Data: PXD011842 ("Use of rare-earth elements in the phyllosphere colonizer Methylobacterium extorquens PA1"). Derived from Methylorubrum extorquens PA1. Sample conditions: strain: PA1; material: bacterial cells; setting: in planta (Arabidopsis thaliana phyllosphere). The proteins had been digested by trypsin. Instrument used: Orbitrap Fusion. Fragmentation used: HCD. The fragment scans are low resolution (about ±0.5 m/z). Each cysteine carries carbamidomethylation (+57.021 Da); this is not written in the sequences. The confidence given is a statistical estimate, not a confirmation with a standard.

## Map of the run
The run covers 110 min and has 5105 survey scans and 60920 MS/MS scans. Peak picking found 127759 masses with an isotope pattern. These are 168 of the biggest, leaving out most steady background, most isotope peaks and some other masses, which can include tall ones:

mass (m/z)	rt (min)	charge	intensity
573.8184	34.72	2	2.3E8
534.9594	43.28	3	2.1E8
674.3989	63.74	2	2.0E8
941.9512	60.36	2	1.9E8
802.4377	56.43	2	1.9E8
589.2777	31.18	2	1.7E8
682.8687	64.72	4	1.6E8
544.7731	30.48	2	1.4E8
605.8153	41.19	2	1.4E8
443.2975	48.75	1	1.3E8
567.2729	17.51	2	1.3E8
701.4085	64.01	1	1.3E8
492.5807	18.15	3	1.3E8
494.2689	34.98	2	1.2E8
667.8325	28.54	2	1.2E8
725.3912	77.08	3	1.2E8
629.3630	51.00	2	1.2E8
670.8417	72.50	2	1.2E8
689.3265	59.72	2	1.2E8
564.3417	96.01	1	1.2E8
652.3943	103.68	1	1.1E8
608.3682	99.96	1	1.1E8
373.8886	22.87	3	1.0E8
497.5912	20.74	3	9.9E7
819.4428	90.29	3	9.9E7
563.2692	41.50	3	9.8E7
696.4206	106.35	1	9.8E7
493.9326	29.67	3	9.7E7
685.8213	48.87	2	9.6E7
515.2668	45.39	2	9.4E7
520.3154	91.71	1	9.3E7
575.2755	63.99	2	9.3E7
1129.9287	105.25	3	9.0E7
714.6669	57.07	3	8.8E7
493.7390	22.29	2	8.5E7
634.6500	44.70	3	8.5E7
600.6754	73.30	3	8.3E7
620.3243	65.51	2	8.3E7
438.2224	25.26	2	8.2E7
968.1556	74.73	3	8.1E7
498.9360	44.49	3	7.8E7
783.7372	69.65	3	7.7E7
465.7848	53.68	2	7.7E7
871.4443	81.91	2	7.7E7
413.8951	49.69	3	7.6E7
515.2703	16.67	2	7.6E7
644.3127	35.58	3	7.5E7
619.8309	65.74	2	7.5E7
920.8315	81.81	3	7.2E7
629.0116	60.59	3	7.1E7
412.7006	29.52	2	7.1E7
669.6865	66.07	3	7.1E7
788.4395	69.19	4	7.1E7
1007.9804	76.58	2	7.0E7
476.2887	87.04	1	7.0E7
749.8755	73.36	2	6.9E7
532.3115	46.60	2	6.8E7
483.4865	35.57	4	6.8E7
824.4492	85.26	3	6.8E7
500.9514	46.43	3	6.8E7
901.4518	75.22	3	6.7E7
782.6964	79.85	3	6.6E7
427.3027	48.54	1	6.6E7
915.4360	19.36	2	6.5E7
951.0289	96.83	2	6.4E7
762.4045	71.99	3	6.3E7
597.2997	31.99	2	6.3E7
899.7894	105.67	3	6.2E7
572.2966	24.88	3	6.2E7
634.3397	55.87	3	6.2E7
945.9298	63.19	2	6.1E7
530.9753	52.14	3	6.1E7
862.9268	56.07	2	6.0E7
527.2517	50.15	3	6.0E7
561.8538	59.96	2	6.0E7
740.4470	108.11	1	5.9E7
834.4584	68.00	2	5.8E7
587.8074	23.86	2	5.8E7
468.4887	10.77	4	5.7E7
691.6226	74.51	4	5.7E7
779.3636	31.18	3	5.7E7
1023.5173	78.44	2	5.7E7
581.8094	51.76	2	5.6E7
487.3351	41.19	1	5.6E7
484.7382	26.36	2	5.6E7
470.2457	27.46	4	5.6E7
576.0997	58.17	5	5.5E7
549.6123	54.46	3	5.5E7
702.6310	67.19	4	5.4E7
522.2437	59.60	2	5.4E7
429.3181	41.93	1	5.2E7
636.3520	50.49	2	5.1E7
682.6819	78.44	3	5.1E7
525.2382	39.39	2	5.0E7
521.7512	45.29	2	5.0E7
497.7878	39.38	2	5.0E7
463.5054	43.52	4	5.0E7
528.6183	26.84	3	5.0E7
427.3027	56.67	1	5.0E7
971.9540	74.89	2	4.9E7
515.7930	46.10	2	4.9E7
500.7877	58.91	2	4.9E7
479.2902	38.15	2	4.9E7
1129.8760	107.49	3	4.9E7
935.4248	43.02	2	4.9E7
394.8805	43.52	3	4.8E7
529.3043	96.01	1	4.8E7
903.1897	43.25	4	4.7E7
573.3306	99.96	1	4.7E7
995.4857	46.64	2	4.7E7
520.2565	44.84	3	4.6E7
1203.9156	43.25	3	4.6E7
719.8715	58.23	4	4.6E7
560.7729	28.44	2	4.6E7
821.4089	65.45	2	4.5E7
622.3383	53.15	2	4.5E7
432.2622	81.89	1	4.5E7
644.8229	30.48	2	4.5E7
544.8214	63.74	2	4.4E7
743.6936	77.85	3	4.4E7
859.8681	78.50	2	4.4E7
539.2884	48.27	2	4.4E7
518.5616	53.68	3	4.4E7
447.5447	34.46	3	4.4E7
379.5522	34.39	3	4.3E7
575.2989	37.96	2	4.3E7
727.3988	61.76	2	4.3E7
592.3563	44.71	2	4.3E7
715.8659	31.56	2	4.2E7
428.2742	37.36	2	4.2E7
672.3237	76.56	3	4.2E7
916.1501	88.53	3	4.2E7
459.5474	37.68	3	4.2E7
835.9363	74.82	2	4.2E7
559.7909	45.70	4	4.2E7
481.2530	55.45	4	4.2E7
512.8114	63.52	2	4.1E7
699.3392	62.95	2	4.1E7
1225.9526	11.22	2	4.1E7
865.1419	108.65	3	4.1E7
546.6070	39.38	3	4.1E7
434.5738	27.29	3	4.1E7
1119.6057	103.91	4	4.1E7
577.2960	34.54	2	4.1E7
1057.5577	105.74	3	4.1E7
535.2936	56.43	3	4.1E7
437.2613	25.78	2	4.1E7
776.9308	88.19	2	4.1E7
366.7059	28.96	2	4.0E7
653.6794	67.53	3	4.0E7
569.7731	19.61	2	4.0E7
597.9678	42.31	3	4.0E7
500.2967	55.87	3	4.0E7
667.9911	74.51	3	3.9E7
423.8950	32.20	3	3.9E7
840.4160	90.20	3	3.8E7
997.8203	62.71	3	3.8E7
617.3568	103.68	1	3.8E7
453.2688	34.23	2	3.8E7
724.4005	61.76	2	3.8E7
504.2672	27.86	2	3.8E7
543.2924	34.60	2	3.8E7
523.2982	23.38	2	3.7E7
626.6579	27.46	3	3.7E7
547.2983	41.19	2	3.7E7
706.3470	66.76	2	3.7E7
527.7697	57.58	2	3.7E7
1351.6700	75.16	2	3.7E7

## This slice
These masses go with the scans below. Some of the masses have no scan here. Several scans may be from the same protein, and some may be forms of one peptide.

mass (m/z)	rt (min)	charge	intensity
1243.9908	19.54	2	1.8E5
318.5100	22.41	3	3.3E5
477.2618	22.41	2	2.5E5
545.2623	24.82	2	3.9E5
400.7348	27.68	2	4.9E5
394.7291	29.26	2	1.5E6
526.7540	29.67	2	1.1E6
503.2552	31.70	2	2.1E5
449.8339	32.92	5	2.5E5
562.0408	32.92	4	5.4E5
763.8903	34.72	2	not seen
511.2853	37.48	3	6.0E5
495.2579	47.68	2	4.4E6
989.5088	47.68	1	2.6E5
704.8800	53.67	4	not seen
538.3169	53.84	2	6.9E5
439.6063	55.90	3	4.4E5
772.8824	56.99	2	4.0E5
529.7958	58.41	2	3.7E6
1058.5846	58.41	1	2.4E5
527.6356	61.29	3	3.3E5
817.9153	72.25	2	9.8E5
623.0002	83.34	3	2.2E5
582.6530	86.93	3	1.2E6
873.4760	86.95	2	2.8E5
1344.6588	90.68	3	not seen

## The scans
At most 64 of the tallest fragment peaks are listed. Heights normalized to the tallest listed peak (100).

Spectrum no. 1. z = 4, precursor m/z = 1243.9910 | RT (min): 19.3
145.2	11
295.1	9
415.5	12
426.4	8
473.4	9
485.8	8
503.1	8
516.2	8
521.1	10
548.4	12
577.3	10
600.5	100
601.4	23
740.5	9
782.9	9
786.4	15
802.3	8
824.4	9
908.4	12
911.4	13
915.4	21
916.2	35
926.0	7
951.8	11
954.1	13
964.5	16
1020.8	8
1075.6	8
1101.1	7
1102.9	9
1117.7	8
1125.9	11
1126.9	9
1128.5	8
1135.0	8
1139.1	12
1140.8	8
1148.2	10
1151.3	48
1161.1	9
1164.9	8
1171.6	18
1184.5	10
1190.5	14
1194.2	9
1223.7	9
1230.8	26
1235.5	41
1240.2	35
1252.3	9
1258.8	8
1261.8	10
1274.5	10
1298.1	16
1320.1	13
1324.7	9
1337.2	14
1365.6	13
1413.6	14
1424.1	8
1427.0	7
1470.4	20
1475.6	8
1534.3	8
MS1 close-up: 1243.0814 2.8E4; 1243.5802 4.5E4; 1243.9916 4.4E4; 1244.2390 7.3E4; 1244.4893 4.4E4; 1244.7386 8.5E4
What it could be: no peptide assigned

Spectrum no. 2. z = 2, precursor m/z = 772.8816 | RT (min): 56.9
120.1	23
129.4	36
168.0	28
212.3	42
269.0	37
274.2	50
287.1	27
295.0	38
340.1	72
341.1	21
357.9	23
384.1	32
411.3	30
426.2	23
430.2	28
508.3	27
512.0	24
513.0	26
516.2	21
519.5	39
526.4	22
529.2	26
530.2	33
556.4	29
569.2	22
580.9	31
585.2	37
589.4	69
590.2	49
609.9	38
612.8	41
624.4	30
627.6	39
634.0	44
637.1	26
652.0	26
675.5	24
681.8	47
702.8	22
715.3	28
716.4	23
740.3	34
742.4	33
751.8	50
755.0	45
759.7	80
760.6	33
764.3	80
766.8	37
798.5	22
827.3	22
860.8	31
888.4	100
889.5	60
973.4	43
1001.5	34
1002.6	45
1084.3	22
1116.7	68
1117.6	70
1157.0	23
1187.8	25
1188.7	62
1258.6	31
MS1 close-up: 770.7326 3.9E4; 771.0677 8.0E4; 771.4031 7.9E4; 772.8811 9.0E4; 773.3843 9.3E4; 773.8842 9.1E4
What it could be:
#1 GGATAADIEGLGEEVR (almost certain)
Protein: UDP-N-acetylenolpyruvoylglucosamine reductase (murB, A9VWV7, Methylorubrum extorquens)
Marked peaks: y8+ 888.4; p-H2O++ 764.3; y7+ 759.7; y5+ 589.4; y10+ 1116.7; y8+ iso1 889.5; y2+ 274.2; y9+ 1001.5; y7+ iso1 760.6; y12+ 1258.6; b6-H2O+ 411.3; b3-H2O+ 168.0; b4+ 287.1; y11+ 1187.8; b7-H2O+ 526.4; a7+ 516.2

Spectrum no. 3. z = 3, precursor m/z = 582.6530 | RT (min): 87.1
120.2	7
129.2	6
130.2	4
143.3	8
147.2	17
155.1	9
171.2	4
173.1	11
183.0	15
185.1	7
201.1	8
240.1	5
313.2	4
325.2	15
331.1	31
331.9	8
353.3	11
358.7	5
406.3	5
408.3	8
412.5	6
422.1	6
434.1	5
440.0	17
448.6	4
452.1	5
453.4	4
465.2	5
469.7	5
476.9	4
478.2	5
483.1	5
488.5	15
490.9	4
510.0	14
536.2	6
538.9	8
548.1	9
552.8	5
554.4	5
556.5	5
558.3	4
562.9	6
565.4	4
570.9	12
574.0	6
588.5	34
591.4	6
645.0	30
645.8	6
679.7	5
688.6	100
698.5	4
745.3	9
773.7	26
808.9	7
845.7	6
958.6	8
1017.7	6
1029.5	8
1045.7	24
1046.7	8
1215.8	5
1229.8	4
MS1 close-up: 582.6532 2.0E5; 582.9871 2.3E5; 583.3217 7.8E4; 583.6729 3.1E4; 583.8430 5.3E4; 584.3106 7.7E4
What it could be:
#1 EAGLSLAELRDLFPSK (almost certain)
Protein: Putative transcriptional regulator, TetR family (KEC54_21235, A0A1P8QQF8, Methylorubrum extorquens)
Marked peaks: y12++ 688.6; y10++ 588.5; y3+ 331.1; y11++ 645.0; y14++ 773.7; y1+ 147.2; b2-H2O+ 183.0; y8++ 488.5; a2+ 173.1; y13++ 745.3; y8-NH3+ 958.6; b2+ 201.1; F immonium 120.2; y15++ 808.9; y5+ 591.4; y4+ 478.2; y9++ 552.8; y3-H2O+ 313.2

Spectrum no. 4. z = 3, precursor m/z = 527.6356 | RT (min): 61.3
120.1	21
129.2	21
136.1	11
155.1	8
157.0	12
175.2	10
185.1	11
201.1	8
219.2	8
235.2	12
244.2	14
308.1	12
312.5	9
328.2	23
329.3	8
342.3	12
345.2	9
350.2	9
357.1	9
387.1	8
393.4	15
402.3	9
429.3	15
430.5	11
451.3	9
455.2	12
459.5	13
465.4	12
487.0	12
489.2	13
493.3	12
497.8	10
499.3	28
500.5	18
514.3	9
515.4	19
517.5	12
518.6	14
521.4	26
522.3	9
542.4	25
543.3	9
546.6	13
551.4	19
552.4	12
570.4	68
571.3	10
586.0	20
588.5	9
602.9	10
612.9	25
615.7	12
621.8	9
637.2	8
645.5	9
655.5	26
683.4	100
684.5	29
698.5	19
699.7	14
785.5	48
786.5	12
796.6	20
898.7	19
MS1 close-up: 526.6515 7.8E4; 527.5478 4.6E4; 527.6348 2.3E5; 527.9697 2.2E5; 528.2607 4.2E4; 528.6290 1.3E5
What it could be:
#1 NRLDAIISFGHLPK (almost certain)
Protein: ATP-dependent Clp protease ATP-binding subunit ClpA (clpA, A0A1S1P5W2, Methylorubrum extorquens)
Marked peaks: b6+ 683.4; b5+ 570.4; y7+ 785.5; b6+ iso1 684.5; b4+ 499.3; b11++ 612.9; y1-H2O+ 129.2; F immonium 120.1; b7+ 796.6; y6+ 698.5; y8+ 898.7; y5+ 551.4; y7++ 393.4; y2+ 244.2; y7+ iso1 786.5; b6++ 342.3; b2++ 136.1; b5+ iso1 571.3

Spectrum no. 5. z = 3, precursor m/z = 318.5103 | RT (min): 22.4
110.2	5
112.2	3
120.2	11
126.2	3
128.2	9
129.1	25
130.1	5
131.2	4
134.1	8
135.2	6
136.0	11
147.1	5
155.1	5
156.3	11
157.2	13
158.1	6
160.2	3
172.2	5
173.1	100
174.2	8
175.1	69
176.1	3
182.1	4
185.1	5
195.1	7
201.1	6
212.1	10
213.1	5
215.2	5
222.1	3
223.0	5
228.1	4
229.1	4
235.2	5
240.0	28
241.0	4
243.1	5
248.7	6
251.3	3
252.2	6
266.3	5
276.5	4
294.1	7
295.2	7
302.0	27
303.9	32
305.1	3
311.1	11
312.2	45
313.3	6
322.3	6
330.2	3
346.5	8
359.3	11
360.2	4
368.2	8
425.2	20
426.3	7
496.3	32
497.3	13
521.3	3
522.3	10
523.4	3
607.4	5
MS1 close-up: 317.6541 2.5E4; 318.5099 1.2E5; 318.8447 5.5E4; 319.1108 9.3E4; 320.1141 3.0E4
What it could be:
#1 SLEQALHR (almost certain)
Protein: ATP-dependent Clp protease ATP-binding subunit ClpA (clpA, A0A1S1P5W2, Methylorubrum extorquens)
Marked peaks: a2+ 173.1; y1+ 175.1; y2+ 312.2; y4+ 496.3; a3+ 302.0; y3+ 425.2; y4+ iso1 497.3; y6-H2O++ 368.2; y3+ iso1 426.3; b2+ 201.1; b3+ 330.2

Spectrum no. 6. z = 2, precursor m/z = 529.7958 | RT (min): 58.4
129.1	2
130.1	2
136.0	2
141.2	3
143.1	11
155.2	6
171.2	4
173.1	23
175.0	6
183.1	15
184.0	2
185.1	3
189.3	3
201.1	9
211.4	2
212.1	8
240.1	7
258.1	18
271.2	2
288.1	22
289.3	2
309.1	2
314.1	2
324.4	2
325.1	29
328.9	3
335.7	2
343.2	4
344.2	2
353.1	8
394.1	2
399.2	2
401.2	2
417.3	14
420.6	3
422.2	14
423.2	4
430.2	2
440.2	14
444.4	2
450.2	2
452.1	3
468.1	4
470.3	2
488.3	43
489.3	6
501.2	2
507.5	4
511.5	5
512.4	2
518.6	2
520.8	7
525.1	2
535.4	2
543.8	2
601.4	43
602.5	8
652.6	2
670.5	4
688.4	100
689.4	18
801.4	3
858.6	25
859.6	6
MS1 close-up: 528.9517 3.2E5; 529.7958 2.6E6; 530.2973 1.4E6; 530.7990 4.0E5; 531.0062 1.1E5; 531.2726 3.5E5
What it could be:
#1 EAGLSLAELR (almost certain)
Protein: Putative transcriptional regulator, TetR family (KEC54_21235, A0A1P8QQF8, Methylorubrum extorquens)
Marked peaks: y6+ 688.4; y4+ 488.3; y5+ 601.4; y8+ 858.6; a2+ 173.1; y2+ 288.1; b3+ 258.1; y6+ iso1 689.4; b2-H2O+ 183.1; b5-H2O+ 440.2; y3+ 417.3; b2+ 201.1; y5+ iso1 602.5; p-H2O++ 520.8; b3-H2O+ 240.1; y1+ 175.0; y4+ iso1 489.3; y8+ iso1 859.6; a4+ 343.2; y7+ 801.4; y2-NH3+ 271.2; y4-H2O+ 470.3

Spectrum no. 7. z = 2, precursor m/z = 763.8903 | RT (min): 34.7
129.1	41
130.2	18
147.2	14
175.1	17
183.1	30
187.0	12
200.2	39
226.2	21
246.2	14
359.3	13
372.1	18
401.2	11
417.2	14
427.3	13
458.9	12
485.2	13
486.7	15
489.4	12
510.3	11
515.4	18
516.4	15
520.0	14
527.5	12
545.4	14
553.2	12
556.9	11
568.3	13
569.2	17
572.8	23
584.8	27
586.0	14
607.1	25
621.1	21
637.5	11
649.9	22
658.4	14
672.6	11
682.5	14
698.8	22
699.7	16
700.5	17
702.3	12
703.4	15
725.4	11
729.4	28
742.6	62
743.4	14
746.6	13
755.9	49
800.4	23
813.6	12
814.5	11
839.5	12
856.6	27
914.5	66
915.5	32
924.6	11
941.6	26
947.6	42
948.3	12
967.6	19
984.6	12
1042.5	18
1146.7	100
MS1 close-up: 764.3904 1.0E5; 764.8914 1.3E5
What it could be:
#1 WQGLKPDGQGVADR (highly likely)
Protein: Uncharacterized protein (Mchl_2197, B7KXH0, Methylorubrum extorquens)
Marked peaks: y9+ 914.5; y9+ iso1 915.5; y10+ 1042.5; b3+ 372.1; y1+ 175.1; b4+ 485.2; y7+ 702.3

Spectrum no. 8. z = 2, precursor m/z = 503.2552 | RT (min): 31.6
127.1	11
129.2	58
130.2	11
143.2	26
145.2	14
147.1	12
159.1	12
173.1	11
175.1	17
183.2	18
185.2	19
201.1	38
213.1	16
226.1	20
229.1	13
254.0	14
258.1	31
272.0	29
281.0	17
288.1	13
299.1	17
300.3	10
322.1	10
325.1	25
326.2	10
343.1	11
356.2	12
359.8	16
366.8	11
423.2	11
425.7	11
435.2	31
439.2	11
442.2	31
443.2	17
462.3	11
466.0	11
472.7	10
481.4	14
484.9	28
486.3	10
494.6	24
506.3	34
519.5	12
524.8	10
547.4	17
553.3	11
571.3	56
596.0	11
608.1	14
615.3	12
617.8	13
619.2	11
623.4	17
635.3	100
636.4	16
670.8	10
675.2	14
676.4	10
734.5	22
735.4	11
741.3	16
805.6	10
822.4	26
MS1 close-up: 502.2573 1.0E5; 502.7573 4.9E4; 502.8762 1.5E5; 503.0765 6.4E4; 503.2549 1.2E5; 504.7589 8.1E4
What it could be:
#1 EAAVEALM(ox)R (almost certain)
Protein: Putative transcriptional regulator, TetR family (KEC54_21235, A0A1P8QQF8, Methylorubrum extorquens)
Marked peaks: y5+ 635.3; b6+ 571.3; b2+ 201.1; y4+ 506.3; y3+ 435.2; b3+ 272.0; y6+ 734.5; y1+ 175.1; y5+ iso1 636.4; a2+ 173.1; b6-H2O+ 553.3; y6+ iso1 735.4; y2+ 322.1

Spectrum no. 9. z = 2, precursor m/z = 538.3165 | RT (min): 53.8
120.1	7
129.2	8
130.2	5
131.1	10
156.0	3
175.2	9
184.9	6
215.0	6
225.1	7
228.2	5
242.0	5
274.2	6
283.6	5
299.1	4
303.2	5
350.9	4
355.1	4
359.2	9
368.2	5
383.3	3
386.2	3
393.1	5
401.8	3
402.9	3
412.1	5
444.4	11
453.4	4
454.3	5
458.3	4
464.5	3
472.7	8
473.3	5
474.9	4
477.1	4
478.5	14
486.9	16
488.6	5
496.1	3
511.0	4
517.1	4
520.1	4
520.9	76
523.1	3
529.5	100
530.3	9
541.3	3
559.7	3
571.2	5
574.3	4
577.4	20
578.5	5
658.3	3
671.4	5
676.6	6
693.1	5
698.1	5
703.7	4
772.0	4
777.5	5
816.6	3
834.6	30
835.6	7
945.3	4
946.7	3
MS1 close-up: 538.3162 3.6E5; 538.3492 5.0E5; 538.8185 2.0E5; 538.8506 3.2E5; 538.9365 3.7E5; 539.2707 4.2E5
What it could be:
#1 LQGTVIAFAR (almost certain)
Protein: Putative transcriptional regulator, TetR family (KEC54_21235, A0A1P8QQF8, Methylorubrum extorquens)
Marked peaks: p-H2O++ 529.5; y8+ 834.6; y5+ 577.4; y1+ 175.2; b2-NH3+ 225.1; y8+ iso1 835.6; F immonium 120.1; y5+ iso1 578.5; y2-H2O+ 228.2; y7+ 777.5; b2+ 242.0; b3+ 299.1; y8-H2O+ 816.6; y4+ 464.5; b4-NH3+ 383.3

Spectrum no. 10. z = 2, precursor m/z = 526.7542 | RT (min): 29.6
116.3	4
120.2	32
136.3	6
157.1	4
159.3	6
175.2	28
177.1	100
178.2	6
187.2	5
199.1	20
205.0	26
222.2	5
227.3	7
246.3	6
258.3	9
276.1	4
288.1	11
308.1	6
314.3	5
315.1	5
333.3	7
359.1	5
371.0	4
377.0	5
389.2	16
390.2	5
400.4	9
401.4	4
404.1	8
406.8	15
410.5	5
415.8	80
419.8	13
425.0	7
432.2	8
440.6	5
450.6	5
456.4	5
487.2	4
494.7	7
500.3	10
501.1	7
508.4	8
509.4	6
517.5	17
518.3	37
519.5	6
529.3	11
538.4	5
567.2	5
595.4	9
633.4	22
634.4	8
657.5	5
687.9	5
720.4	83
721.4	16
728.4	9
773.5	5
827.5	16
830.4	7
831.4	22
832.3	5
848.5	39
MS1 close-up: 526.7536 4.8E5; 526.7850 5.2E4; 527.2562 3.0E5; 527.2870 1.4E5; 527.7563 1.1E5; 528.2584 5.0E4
What it could be:
#1 GFQSDETLR (almost certain)
Protein: Uncharacterized protein (Mchl_2197, B7KXH0, Methylorubrum extorquens)
Marked peaks: a2+ 177.1; y6+ 720.4; y7-H2O++ 415.8; y7+ 848.5; y4+ 518.3; F immonium 120.2; y1+ 175.2; b2+ 205.0; y5+ 633.4; y7-NH3+ 831.4; y6+ iso1 721.4; y3+ 389.2; y2+ 288.1; y4-H2O+ 500.3; y5+ iso1 634.4; y7-H2O+ 830.4; b3+ 333.3; b2-H2O+ 187.2; y3+ iso1 390.2; y7-NH3+ iso1 832.3; y1-H2O+ 157.1

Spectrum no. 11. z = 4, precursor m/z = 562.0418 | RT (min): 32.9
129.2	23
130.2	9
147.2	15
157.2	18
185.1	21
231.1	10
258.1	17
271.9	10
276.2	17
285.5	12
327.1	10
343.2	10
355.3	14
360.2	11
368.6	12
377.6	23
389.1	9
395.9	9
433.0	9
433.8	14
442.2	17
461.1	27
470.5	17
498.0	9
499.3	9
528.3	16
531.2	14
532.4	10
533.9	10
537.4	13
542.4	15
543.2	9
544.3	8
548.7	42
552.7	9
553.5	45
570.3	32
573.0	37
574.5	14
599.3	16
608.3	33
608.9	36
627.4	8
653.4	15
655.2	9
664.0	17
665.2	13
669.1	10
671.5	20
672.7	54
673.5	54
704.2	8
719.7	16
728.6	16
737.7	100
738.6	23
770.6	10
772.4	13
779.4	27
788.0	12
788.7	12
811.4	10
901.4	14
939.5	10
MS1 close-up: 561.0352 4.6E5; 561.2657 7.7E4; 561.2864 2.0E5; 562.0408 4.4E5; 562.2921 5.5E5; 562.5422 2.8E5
What it could be:
#1 ADRVQTTEEAAERSGLAALEK (almost certain)
Protein: DUF1508 domain-containing protein (BK022_15025, A0A1S1P5Y1, Methylorubrum extorquens)
Marked peaks: y14++ 737.7; y13++ 672.7; y11++ 573.0; y12++ 608.3; b5+ 570.3; b6+ 671.5; b4+ 442.2; y2+ 276.2; y1+ 147.2; b6-H2O+ 653.4; b10-H2O++ or a5+ 542.4; b8+ 901.4; y5+ 531.2; y10++ 537.4; b7+ 772.4; y15++ 788.0; b3+ 343.2; y3+ 389.1; y6-NH3+ 627.4

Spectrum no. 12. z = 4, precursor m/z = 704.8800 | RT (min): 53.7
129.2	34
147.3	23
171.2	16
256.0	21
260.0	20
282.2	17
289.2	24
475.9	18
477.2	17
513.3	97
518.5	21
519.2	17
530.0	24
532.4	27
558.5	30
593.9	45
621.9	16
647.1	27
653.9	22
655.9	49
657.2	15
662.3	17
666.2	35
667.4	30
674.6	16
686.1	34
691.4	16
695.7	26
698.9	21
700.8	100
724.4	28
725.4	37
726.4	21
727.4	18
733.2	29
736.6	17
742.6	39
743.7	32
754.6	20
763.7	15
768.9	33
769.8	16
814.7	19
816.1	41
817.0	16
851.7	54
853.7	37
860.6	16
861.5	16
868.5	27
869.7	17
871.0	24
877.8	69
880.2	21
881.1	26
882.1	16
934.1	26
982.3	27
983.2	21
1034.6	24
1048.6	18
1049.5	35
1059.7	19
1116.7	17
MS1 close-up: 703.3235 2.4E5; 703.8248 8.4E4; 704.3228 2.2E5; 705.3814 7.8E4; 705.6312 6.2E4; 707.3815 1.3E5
What it could be:
#1 AGLRDPDKPIGSYLFAGPTGVGKTEAAK (almost certain)
Protein: ATP-dependent Clp protease ATP-binding subunit ClpA (clpA, A0A1S1P5W2, Methylorubrum extorquens)
Marked peaks: b5+ 513.3; y18++ 877.8; b16++ 851.7; y13++ 593.9; b15++ 816.1; b14++ 742.6; b8+ 853.7; b7+ 725.4; b13++ 686.1; b2+ or y1-H2O+ 129.2; y23+++ 768.9; y12++ 558.5; y15++ or b22+++ 724.4; b10++ 532.4; y19++ 934.1; y11++ 530.0; b17-H2O++ 871.0; y3+ 289.2; y1+ 147.3; b7+ iso1 726.4; b17++ 880.2; b9++ 475.9; y5+ 519.2; y22+++ 736.6; y9+ 860.6

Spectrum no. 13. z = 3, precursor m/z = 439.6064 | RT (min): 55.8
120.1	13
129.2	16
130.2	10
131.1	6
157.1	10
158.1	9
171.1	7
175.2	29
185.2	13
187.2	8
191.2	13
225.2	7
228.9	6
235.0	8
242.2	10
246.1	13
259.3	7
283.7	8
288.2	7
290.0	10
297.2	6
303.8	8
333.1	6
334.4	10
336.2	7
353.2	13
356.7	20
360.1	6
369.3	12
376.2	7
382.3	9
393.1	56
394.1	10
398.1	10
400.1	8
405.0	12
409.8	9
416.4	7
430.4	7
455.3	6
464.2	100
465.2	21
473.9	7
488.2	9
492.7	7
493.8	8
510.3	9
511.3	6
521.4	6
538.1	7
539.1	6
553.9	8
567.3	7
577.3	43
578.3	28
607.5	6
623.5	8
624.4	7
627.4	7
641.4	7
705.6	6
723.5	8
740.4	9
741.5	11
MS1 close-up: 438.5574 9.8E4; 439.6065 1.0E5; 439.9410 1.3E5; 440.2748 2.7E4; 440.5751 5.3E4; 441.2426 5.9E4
Compared with scan 9, the neutral mass is about 241.18 Da heavier. The peaks in common include scan 9's y1+, y4+ and y5+.
What it could be:
#1 LKLQGTVIAFAR (almost certain)
Protein: Putative transcriptional regulator, TetR family (KEC54_21235, A0A1P8QQF8, Methylorubrum extorquens)
Marked peaks: y4+ 464.2; y3+ 393.1; y5+ 577.3; y1+ 175.2; y4+ iso1 465.2; y2+ 246.1; F immonium 120.1; y1-H2O+ 157.1; b2+ 242.2; y3+ iso1 394.1; b7+ 740.4; b7-NH3+ 723.5; y3-NH3+ 376.2; b6+ 641.4; b2-NH3+ 225.2

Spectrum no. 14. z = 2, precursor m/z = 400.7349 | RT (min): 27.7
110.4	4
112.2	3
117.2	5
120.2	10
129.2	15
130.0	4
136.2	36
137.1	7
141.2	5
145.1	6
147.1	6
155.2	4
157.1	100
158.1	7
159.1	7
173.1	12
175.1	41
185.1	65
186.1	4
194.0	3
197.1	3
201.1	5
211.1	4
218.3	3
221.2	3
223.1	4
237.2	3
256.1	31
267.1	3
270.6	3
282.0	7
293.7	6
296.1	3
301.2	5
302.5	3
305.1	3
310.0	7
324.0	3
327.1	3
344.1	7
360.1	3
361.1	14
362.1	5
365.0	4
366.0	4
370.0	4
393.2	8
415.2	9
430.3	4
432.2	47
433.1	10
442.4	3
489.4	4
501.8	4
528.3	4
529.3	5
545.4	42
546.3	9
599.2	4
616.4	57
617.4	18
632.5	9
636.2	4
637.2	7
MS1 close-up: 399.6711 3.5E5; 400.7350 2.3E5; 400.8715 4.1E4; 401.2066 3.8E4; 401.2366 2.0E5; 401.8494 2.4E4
What it could be:
#1 ALALAGER (almost certain)
Protein: ATP-dependent Clp protease ATP-binding subunit ClpA (clpA, A0A1S1P5W2, Methylorubrum extorquens)
Marked peaks: a2+ 157.1; b2+ 185.1; y6+ 616.4; y4+ 432.2; y5+ 545.4; y1+ 175.1; b3+ 256.1; y6+ iso1 617.4; y3+ 361.1; y4+ iso1 433.1; y4-NH3+ 415.2; y5+ iso1 546.3; y3-NH3+ 344.1; y5-NH3+ 528.3

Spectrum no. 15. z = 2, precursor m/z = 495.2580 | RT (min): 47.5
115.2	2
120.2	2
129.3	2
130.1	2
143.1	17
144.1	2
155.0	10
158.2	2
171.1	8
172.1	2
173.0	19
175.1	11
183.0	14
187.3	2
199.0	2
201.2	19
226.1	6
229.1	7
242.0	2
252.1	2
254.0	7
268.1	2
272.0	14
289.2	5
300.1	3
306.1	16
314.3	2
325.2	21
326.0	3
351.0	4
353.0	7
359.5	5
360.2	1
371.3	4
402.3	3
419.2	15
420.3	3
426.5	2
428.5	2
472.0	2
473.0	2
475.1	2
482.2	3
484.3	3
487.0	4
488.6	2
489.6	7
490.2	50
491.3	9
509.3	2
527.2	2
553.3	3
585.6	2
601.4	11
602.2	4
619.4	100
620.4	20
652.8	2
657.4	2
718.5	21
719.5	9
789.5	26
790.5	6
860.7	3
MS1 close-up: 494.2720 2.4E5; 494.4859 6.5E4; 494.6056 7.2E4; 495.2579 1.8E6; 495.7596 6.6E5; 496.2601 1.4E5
Compared with scan 8, this peptide measures about 15.99 Da lighter. Shared peaks include scan 8's b2+, b3+ and y1+. Shifted by that mass: scan 8's y2+ to 306.1, y3+ to 419.2, y4+ to 490.2, y5+ to 619.4, y6+ to 718.5.
What it could be:
#1 EAAVEALMR (almost certain)
Protein: Putative transcriptional regulator, TetR family (KEC54_21235, A0A1P8QQF8, Methylorubrum extorquens)
Marked peaks: y5+ 619.4; y4+ 490.2; y7+ 789.5; y6+ 718.5; y5+ iso1 620.4; b2+ 201.2; a2+ 173.0; y2+ 306.1; y3+ 419.2; b3+ 272.0; b2-H2O+ 183.0; y5-H2O+ 601.4; y1+ 175.1; y4+ iso1 491.3; y6+ iso1 719.5; b4-H2O+ 353.0; b3-H2O+ 254.0; y7+ iso1 790.5; y2-NH3+ 289.2; b4+ 371.3; b5-H2O+ 482.2; y3-NH3+ 402.3; y3+ iso1 420.3; b6-H2O+ 553.3

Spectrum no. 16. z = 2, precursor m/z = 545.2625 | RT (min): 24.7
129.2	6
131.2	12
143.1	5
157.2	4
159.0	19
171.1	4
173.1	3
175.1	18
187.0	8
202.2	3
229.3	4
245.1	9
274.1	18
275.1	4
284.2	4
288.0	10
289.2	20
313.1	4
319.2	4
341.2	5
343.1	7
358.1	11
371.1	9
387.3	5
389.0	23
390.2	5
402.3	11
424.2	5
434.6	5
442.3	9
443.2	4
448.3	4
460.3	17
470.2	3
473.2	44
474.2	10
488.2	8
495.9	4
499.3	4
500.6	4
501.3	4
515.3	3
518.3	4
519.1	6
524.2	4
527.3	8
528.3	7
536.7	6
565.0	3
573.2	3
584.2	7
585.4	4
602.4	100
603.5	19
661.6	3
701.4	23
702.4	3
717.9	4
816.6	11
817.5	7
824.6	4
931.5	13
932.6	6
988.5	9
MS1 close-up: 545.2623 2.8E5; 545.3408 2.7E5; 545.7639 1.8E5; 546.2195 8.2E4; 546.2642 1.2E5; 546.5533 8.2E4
What it could be:
#1 TGDDVEAINR (almost certain)
Protein: ATP-dependent Clp protease ATP-binding subunit ClpA (clpA, A0A1S1P5W2, Methylorubrum extorquens)
Marked peaks: y5+ 602.4; y4+ 473.2; b4+ 389.0; y6+ 701.4; y2+ 289.2; y5+ iso1 603.5; b2+ 159.0; y1+ 175.1; b3+ 274.1; y8+ 931.5; a2+ 131.2; y7+ 816.6; y3+ 402.3; y4+ iso1 474.2; b4-H2O+ 371.1; y9+ 988.5; b5+ 488.2; y5-H2O+ 584.2; y7+ iso1 817.5; y8+ iso1 932.6; b4+ iso1 390.2; y1-H2O+ 157.2; b5-H2O+ 470.2; y6+ iso1 702.4

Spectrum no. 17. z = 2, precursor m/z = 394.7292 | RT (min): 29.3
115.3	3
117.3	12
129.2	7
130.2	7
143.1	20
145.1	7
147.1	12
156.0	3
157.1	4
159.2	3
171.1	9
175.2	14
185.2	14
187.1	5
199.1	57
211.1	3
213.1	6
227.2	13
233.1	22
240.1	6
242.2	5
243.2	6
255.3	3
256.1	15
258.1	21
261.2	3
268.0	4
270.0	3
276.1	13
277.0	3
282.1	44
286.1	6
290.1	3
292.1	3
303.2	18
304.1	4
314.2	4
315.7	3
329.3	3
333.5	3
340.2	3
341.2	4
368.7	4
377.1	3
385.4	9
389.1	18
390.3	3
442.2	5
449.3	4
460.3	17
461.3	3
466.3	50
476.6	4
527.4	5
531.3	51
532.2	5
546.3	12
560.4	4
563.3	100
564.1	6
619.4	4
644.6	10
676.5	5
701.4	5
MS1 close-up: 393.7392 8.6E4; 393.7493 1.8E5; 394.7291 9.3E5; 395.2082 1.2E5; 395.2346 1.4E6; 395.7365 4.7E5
Against scan 11, this peptide measures about 1456.69 Da lighter. The peaks in common include that scan's y1+, y2+, y3+ and y5+.
What it could be:
#1 SGLAALEK (almost certain)
Protein: DUF1508 domain-containing protein (BK022_15025, A0A1S1P5Y1, Methylorubrum extorquens)
Marked peaks: y5+ 531.3; b3+ 258.1; y3+ 389.1; y4+ 460.3; y2+ 276.1; y1+ 147.1; b2+ 145.1; b3-H2O+ 240.1; y5+ iso1 532.2; y7+ 701.4; y4+ iso1 461.3; y3+ iso1 390.3; b4+ 329.3

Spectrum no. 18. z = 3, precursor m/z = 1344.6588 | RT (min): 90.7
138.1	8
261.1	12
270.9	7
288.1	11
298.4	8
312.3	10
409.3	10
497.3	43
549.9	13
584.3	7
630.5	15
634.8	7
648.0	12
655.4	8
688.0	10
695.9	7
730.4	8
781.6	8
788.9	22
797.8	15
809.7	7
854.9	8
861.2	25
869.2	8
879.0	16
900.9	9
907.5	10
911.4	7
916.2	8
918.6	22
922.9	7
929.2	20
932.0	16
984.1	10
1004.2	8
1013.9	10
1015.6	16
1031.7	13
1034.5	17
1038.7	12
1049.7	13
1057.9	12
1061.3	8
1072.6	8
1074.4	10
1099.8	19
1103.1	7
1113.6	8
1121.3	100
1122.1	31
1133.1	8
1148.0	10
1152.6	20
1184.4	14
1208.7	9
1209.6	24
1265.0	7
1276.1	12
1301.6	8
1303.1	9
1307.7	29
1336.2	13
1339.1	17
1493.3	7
What it could be: none found

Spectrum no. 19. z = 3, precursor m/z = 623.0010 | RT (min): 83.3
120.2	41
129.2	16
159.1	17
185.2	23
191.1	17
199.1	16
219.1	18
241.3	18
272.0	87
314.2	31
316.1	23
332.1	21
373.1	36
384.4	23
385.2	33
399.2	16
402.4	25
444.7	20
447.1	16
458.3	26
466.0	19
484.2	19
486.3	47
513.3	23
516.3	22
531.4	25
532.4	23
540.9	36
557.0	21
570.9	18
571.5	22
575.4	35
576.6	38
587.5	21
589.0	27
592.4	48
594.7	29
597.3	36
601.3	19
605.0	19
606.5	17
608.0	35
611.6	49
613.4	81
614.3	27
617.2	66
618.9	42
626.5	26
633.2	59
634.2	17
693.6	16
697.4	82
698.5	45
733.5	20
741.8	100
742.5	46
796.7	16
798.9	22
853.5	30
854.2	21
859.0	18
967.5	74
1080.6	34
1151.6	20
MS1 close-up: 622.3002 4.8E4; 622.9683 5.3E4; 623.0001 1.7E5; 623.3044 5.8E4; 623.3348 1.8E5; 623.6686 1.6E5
What it could be:
#1 GDVLSMLALNGVALNSHR (almost certain)
Protein: Putative transcriptional regulator, TetR family (KEC54_21235, A0A1P8QQF8, Methylorubrum extorquens)
Marked peaks: y14++ 741.8; b3+ 272.0; y6+ 697.4; y9+ 967.5; p-H2O+++ 617.2; y12++ 633.2; y11++ 576.6; y10++ 540.9; y10+ 1080.6; b4+ 385.2; y8+ 853.5; y4+ 513.3; y15++ 798.9; y11+ 1151.6; y9++ 484.2; y13+++ 466.0; y3+ 399.2

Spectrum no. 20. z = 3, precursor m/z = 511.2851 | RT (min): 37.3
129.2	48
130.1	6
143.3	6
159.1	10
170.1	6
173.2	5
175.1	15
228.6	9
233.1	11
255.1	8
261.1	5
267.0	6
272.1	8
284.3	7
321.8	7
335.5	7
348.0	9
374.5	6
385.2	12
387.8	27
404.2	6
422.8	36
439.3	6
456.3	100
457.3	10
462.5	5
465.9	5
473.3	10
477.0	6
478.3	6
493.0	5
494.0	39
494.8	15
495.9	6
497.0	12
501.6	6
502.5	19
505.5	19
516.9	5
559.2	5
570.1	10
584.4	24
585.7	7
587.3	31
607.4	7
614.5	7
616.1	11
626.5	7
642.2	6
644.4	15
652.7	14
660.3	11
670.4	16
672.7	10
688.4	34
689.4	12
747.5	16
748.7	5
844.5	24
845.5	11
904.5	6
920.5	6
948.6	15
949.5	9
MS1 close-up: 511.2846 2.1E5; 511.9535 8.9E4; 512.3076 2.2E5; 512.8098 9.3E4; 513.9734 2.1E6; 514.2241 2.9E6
What it could be:
#1 RLDAMTPYKPALR (almost certain)
Protein: Putative transcriptional regulator, TetR family (KEC54_21235, A0A1P8QQF8, Methylorubrum extorquens)
Marked peaks: y4+ or b4+ 456.3; a1+ 129.2; y7++ 422.8; y12++ or b6+ 688.4; b5+ or b10++ 587.3; y5+ 584.4; y7+ 844.5; p-H2O+++ 505.5; b6-H2O+ or b12-H2O++ 670.4; y6+ 747.5; y1+ 175.1; b8+ 948.6; b3+ 385.2; y7+ iso1 845.5; y8++ 473.3; b4++ or y4++ 228.6; b8+ iso1 949.5; y6++ 374.5; y6+ iso1 748.7

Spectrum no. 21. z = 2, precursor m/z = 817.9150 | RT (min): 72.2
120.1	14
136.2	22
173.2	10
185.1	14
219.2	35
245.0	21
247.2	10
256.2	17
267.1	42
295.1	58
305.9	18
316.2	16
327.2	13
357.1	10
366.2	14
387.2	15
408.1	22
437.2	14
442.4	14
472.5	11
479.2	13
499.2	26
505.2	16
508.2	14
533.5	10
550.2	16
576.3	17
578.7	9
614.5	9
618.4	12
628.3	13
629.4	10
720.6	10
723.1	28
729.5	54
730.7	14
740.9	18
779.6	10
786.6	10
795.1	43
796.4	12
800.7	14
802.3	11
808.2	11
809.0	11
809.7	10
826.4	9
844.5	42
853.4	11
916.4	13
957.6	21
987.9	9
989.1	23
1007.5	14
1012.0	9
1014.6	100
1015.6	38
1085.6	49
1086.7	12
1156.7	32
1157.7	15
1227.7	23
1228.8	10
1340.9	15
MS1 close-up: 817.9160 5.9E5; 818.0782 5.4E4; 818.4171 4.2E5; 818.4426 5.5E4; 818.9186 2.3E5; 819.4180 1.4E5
What it could be:
#1 YMLAAAGIDTEGPLGR (almost certain)
Protein: Putative transcriptional regulator, TetR family (KEC54_21235, A0A1P8QQF8, Methylorubrum extorquens)
Marked peaks: y10+ 1014.6; b2+ 295.1; y7+ 729.5; y11+ 1085.6; y8+ 844.5; a2+ 267.1; y10+ iso1 1015.6; y12+ 1156.7; y5+ 499.2; y13+ 1227.7; b3+ 408.1; y9+ 957.6; b5+ 550.2; y14+ 1340.9; y12+ iso1 1157.7; y4+ 442.4; y7+ iso1 730.7; b10+ 1007.5; y6+ 628.3; b4+ 479.2; y3-H2O+ 327.2; y11+ iso1 1086.7; p-H2O++ 809.0; y13+ iso1 1228.8; y13++ 614.5; y8-H2O+ 826.4

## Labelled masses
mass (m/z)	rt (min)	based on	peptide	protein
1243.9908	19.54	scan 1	unknown	-
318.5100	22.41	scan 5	SLEQALHR	clpA
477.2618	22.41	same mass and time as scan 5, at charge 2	SLEQALHR	clpA
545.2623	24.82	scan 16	TGDDVEAINR	clpA
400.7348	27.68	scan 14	ALALAGER	clpA
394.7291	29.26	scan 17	SGLAALEK	DUF1508 domain-containing protein (A0A1S1P5Y1)
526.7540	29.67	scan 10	GFQSDETLR	Uncharacterized protein (B7KXH0)
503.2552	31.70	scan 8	EAAVEALM(ox)R	Putative transcriptional regulator, TetR family (A0A1P8QQF8)
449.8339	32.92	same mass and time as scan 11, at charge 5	ADRVQTTEEAAERSGLAALEK	DUF1508 domain-containing protein (A0A1S1P5Y1)
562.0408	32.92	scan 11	ADRVQTTEEAAERSGLAALEK	DUF1508 domain-containing protein (A0A1S1P5Y1)
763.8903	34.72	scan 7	WQGLKPDGQGVADR	Uncharacterized protein (B7KXH0)
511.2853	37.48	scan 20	RLDAMTPYKPALR	Putative transcriptional regulator, TetR family (A0A1P8QQF8)
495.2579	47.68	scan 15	EAAVEALMR	Putative transcriptional regulator, TetR family (A0A1P8QQF8)
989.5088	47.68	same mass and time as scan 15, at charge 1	EAAVEALMR	Putative transcriptional regulator, TetR family (A0A1P8QQF8)
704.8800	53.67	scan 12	AGLRDPDKPIGSYLFAGPTGVGKTEAAK	clpA
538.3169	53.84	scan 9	LQGTVIAFAR	Putative transcriptional regulator, TetR family (A0A1P8QQF8)
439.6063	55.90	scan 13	LKLQGTVIAFAR	Putative transcriptional regulator, TetR family (A0A1P8QQF8)
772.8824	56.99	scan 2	GGATAADIEGLGEEVR	murB
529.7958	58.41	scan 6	EAGLSLAELR	Putative transcriptional regulator, TetR family (A0A1P8QQF8)
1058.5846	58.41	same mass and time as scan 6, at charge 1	EAGLSLAELR	Putative transcriptional regulator, TetR family (A0A1P8QQF8)
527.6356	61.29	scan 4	NRLDAIISFGHLPK	clpA
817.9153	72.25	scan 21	YMLAAAGIDTEGPLGR	Putative transcriptional regulator, TetR family (A0A1P8QQF8)
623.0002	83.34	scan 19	GDVLSMLALNGVALNSHR	Putative transcriptional regulator, TetR family (A0A1P8QQF8)
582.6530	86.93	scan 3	EAGLSLAELRDLFPSK	Putative transcriptional regulator, TetR family (A0A1P8QQF8)
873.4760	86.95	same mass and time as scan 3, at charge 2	EAGLSLAELRDLFPSK	Putative transcriptional regulator, TetR family (A0A1P8QQF8)
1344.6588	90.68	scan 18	unknown	-

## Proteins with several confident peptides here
- Scans 3, 6, 8, 9, 13, 15, 19, 20 and 21: 8 peptides of Putative transcriptional regulator, TetR family (KEC54_21235, A0A1P8QQF8, Methylorubrum extorquens). These scans cover residues 35-43, 61-76, 115-127 and 135-180 of its 257 residues.
- Scans 4, 5, 12, 14 and 16: 5 peptides of ATP-dependent Clp protease ATP-binding subunit ClpA (clpA, A0A1S1P5W2, Methylorubrum extorquens). These scans cover residues 7-22, 493-520, 639-648 and 656-669 of its 827 residues.
- Scans 7 and 10: 2 peptides of Uncharacterized protein (Mchl_2197, B7KXH0, Methylorubrum extorquens). These scans cover residues 83-91 and 141-154 of its 162 residues.
- Scans 11 and 17: 2 peptides of DUF1508 domain-containing protein (BK022_15025, A0A1S1P5Y1, Methylorubrum extorquens). These scans cover residues 37-57 of its 64 residues.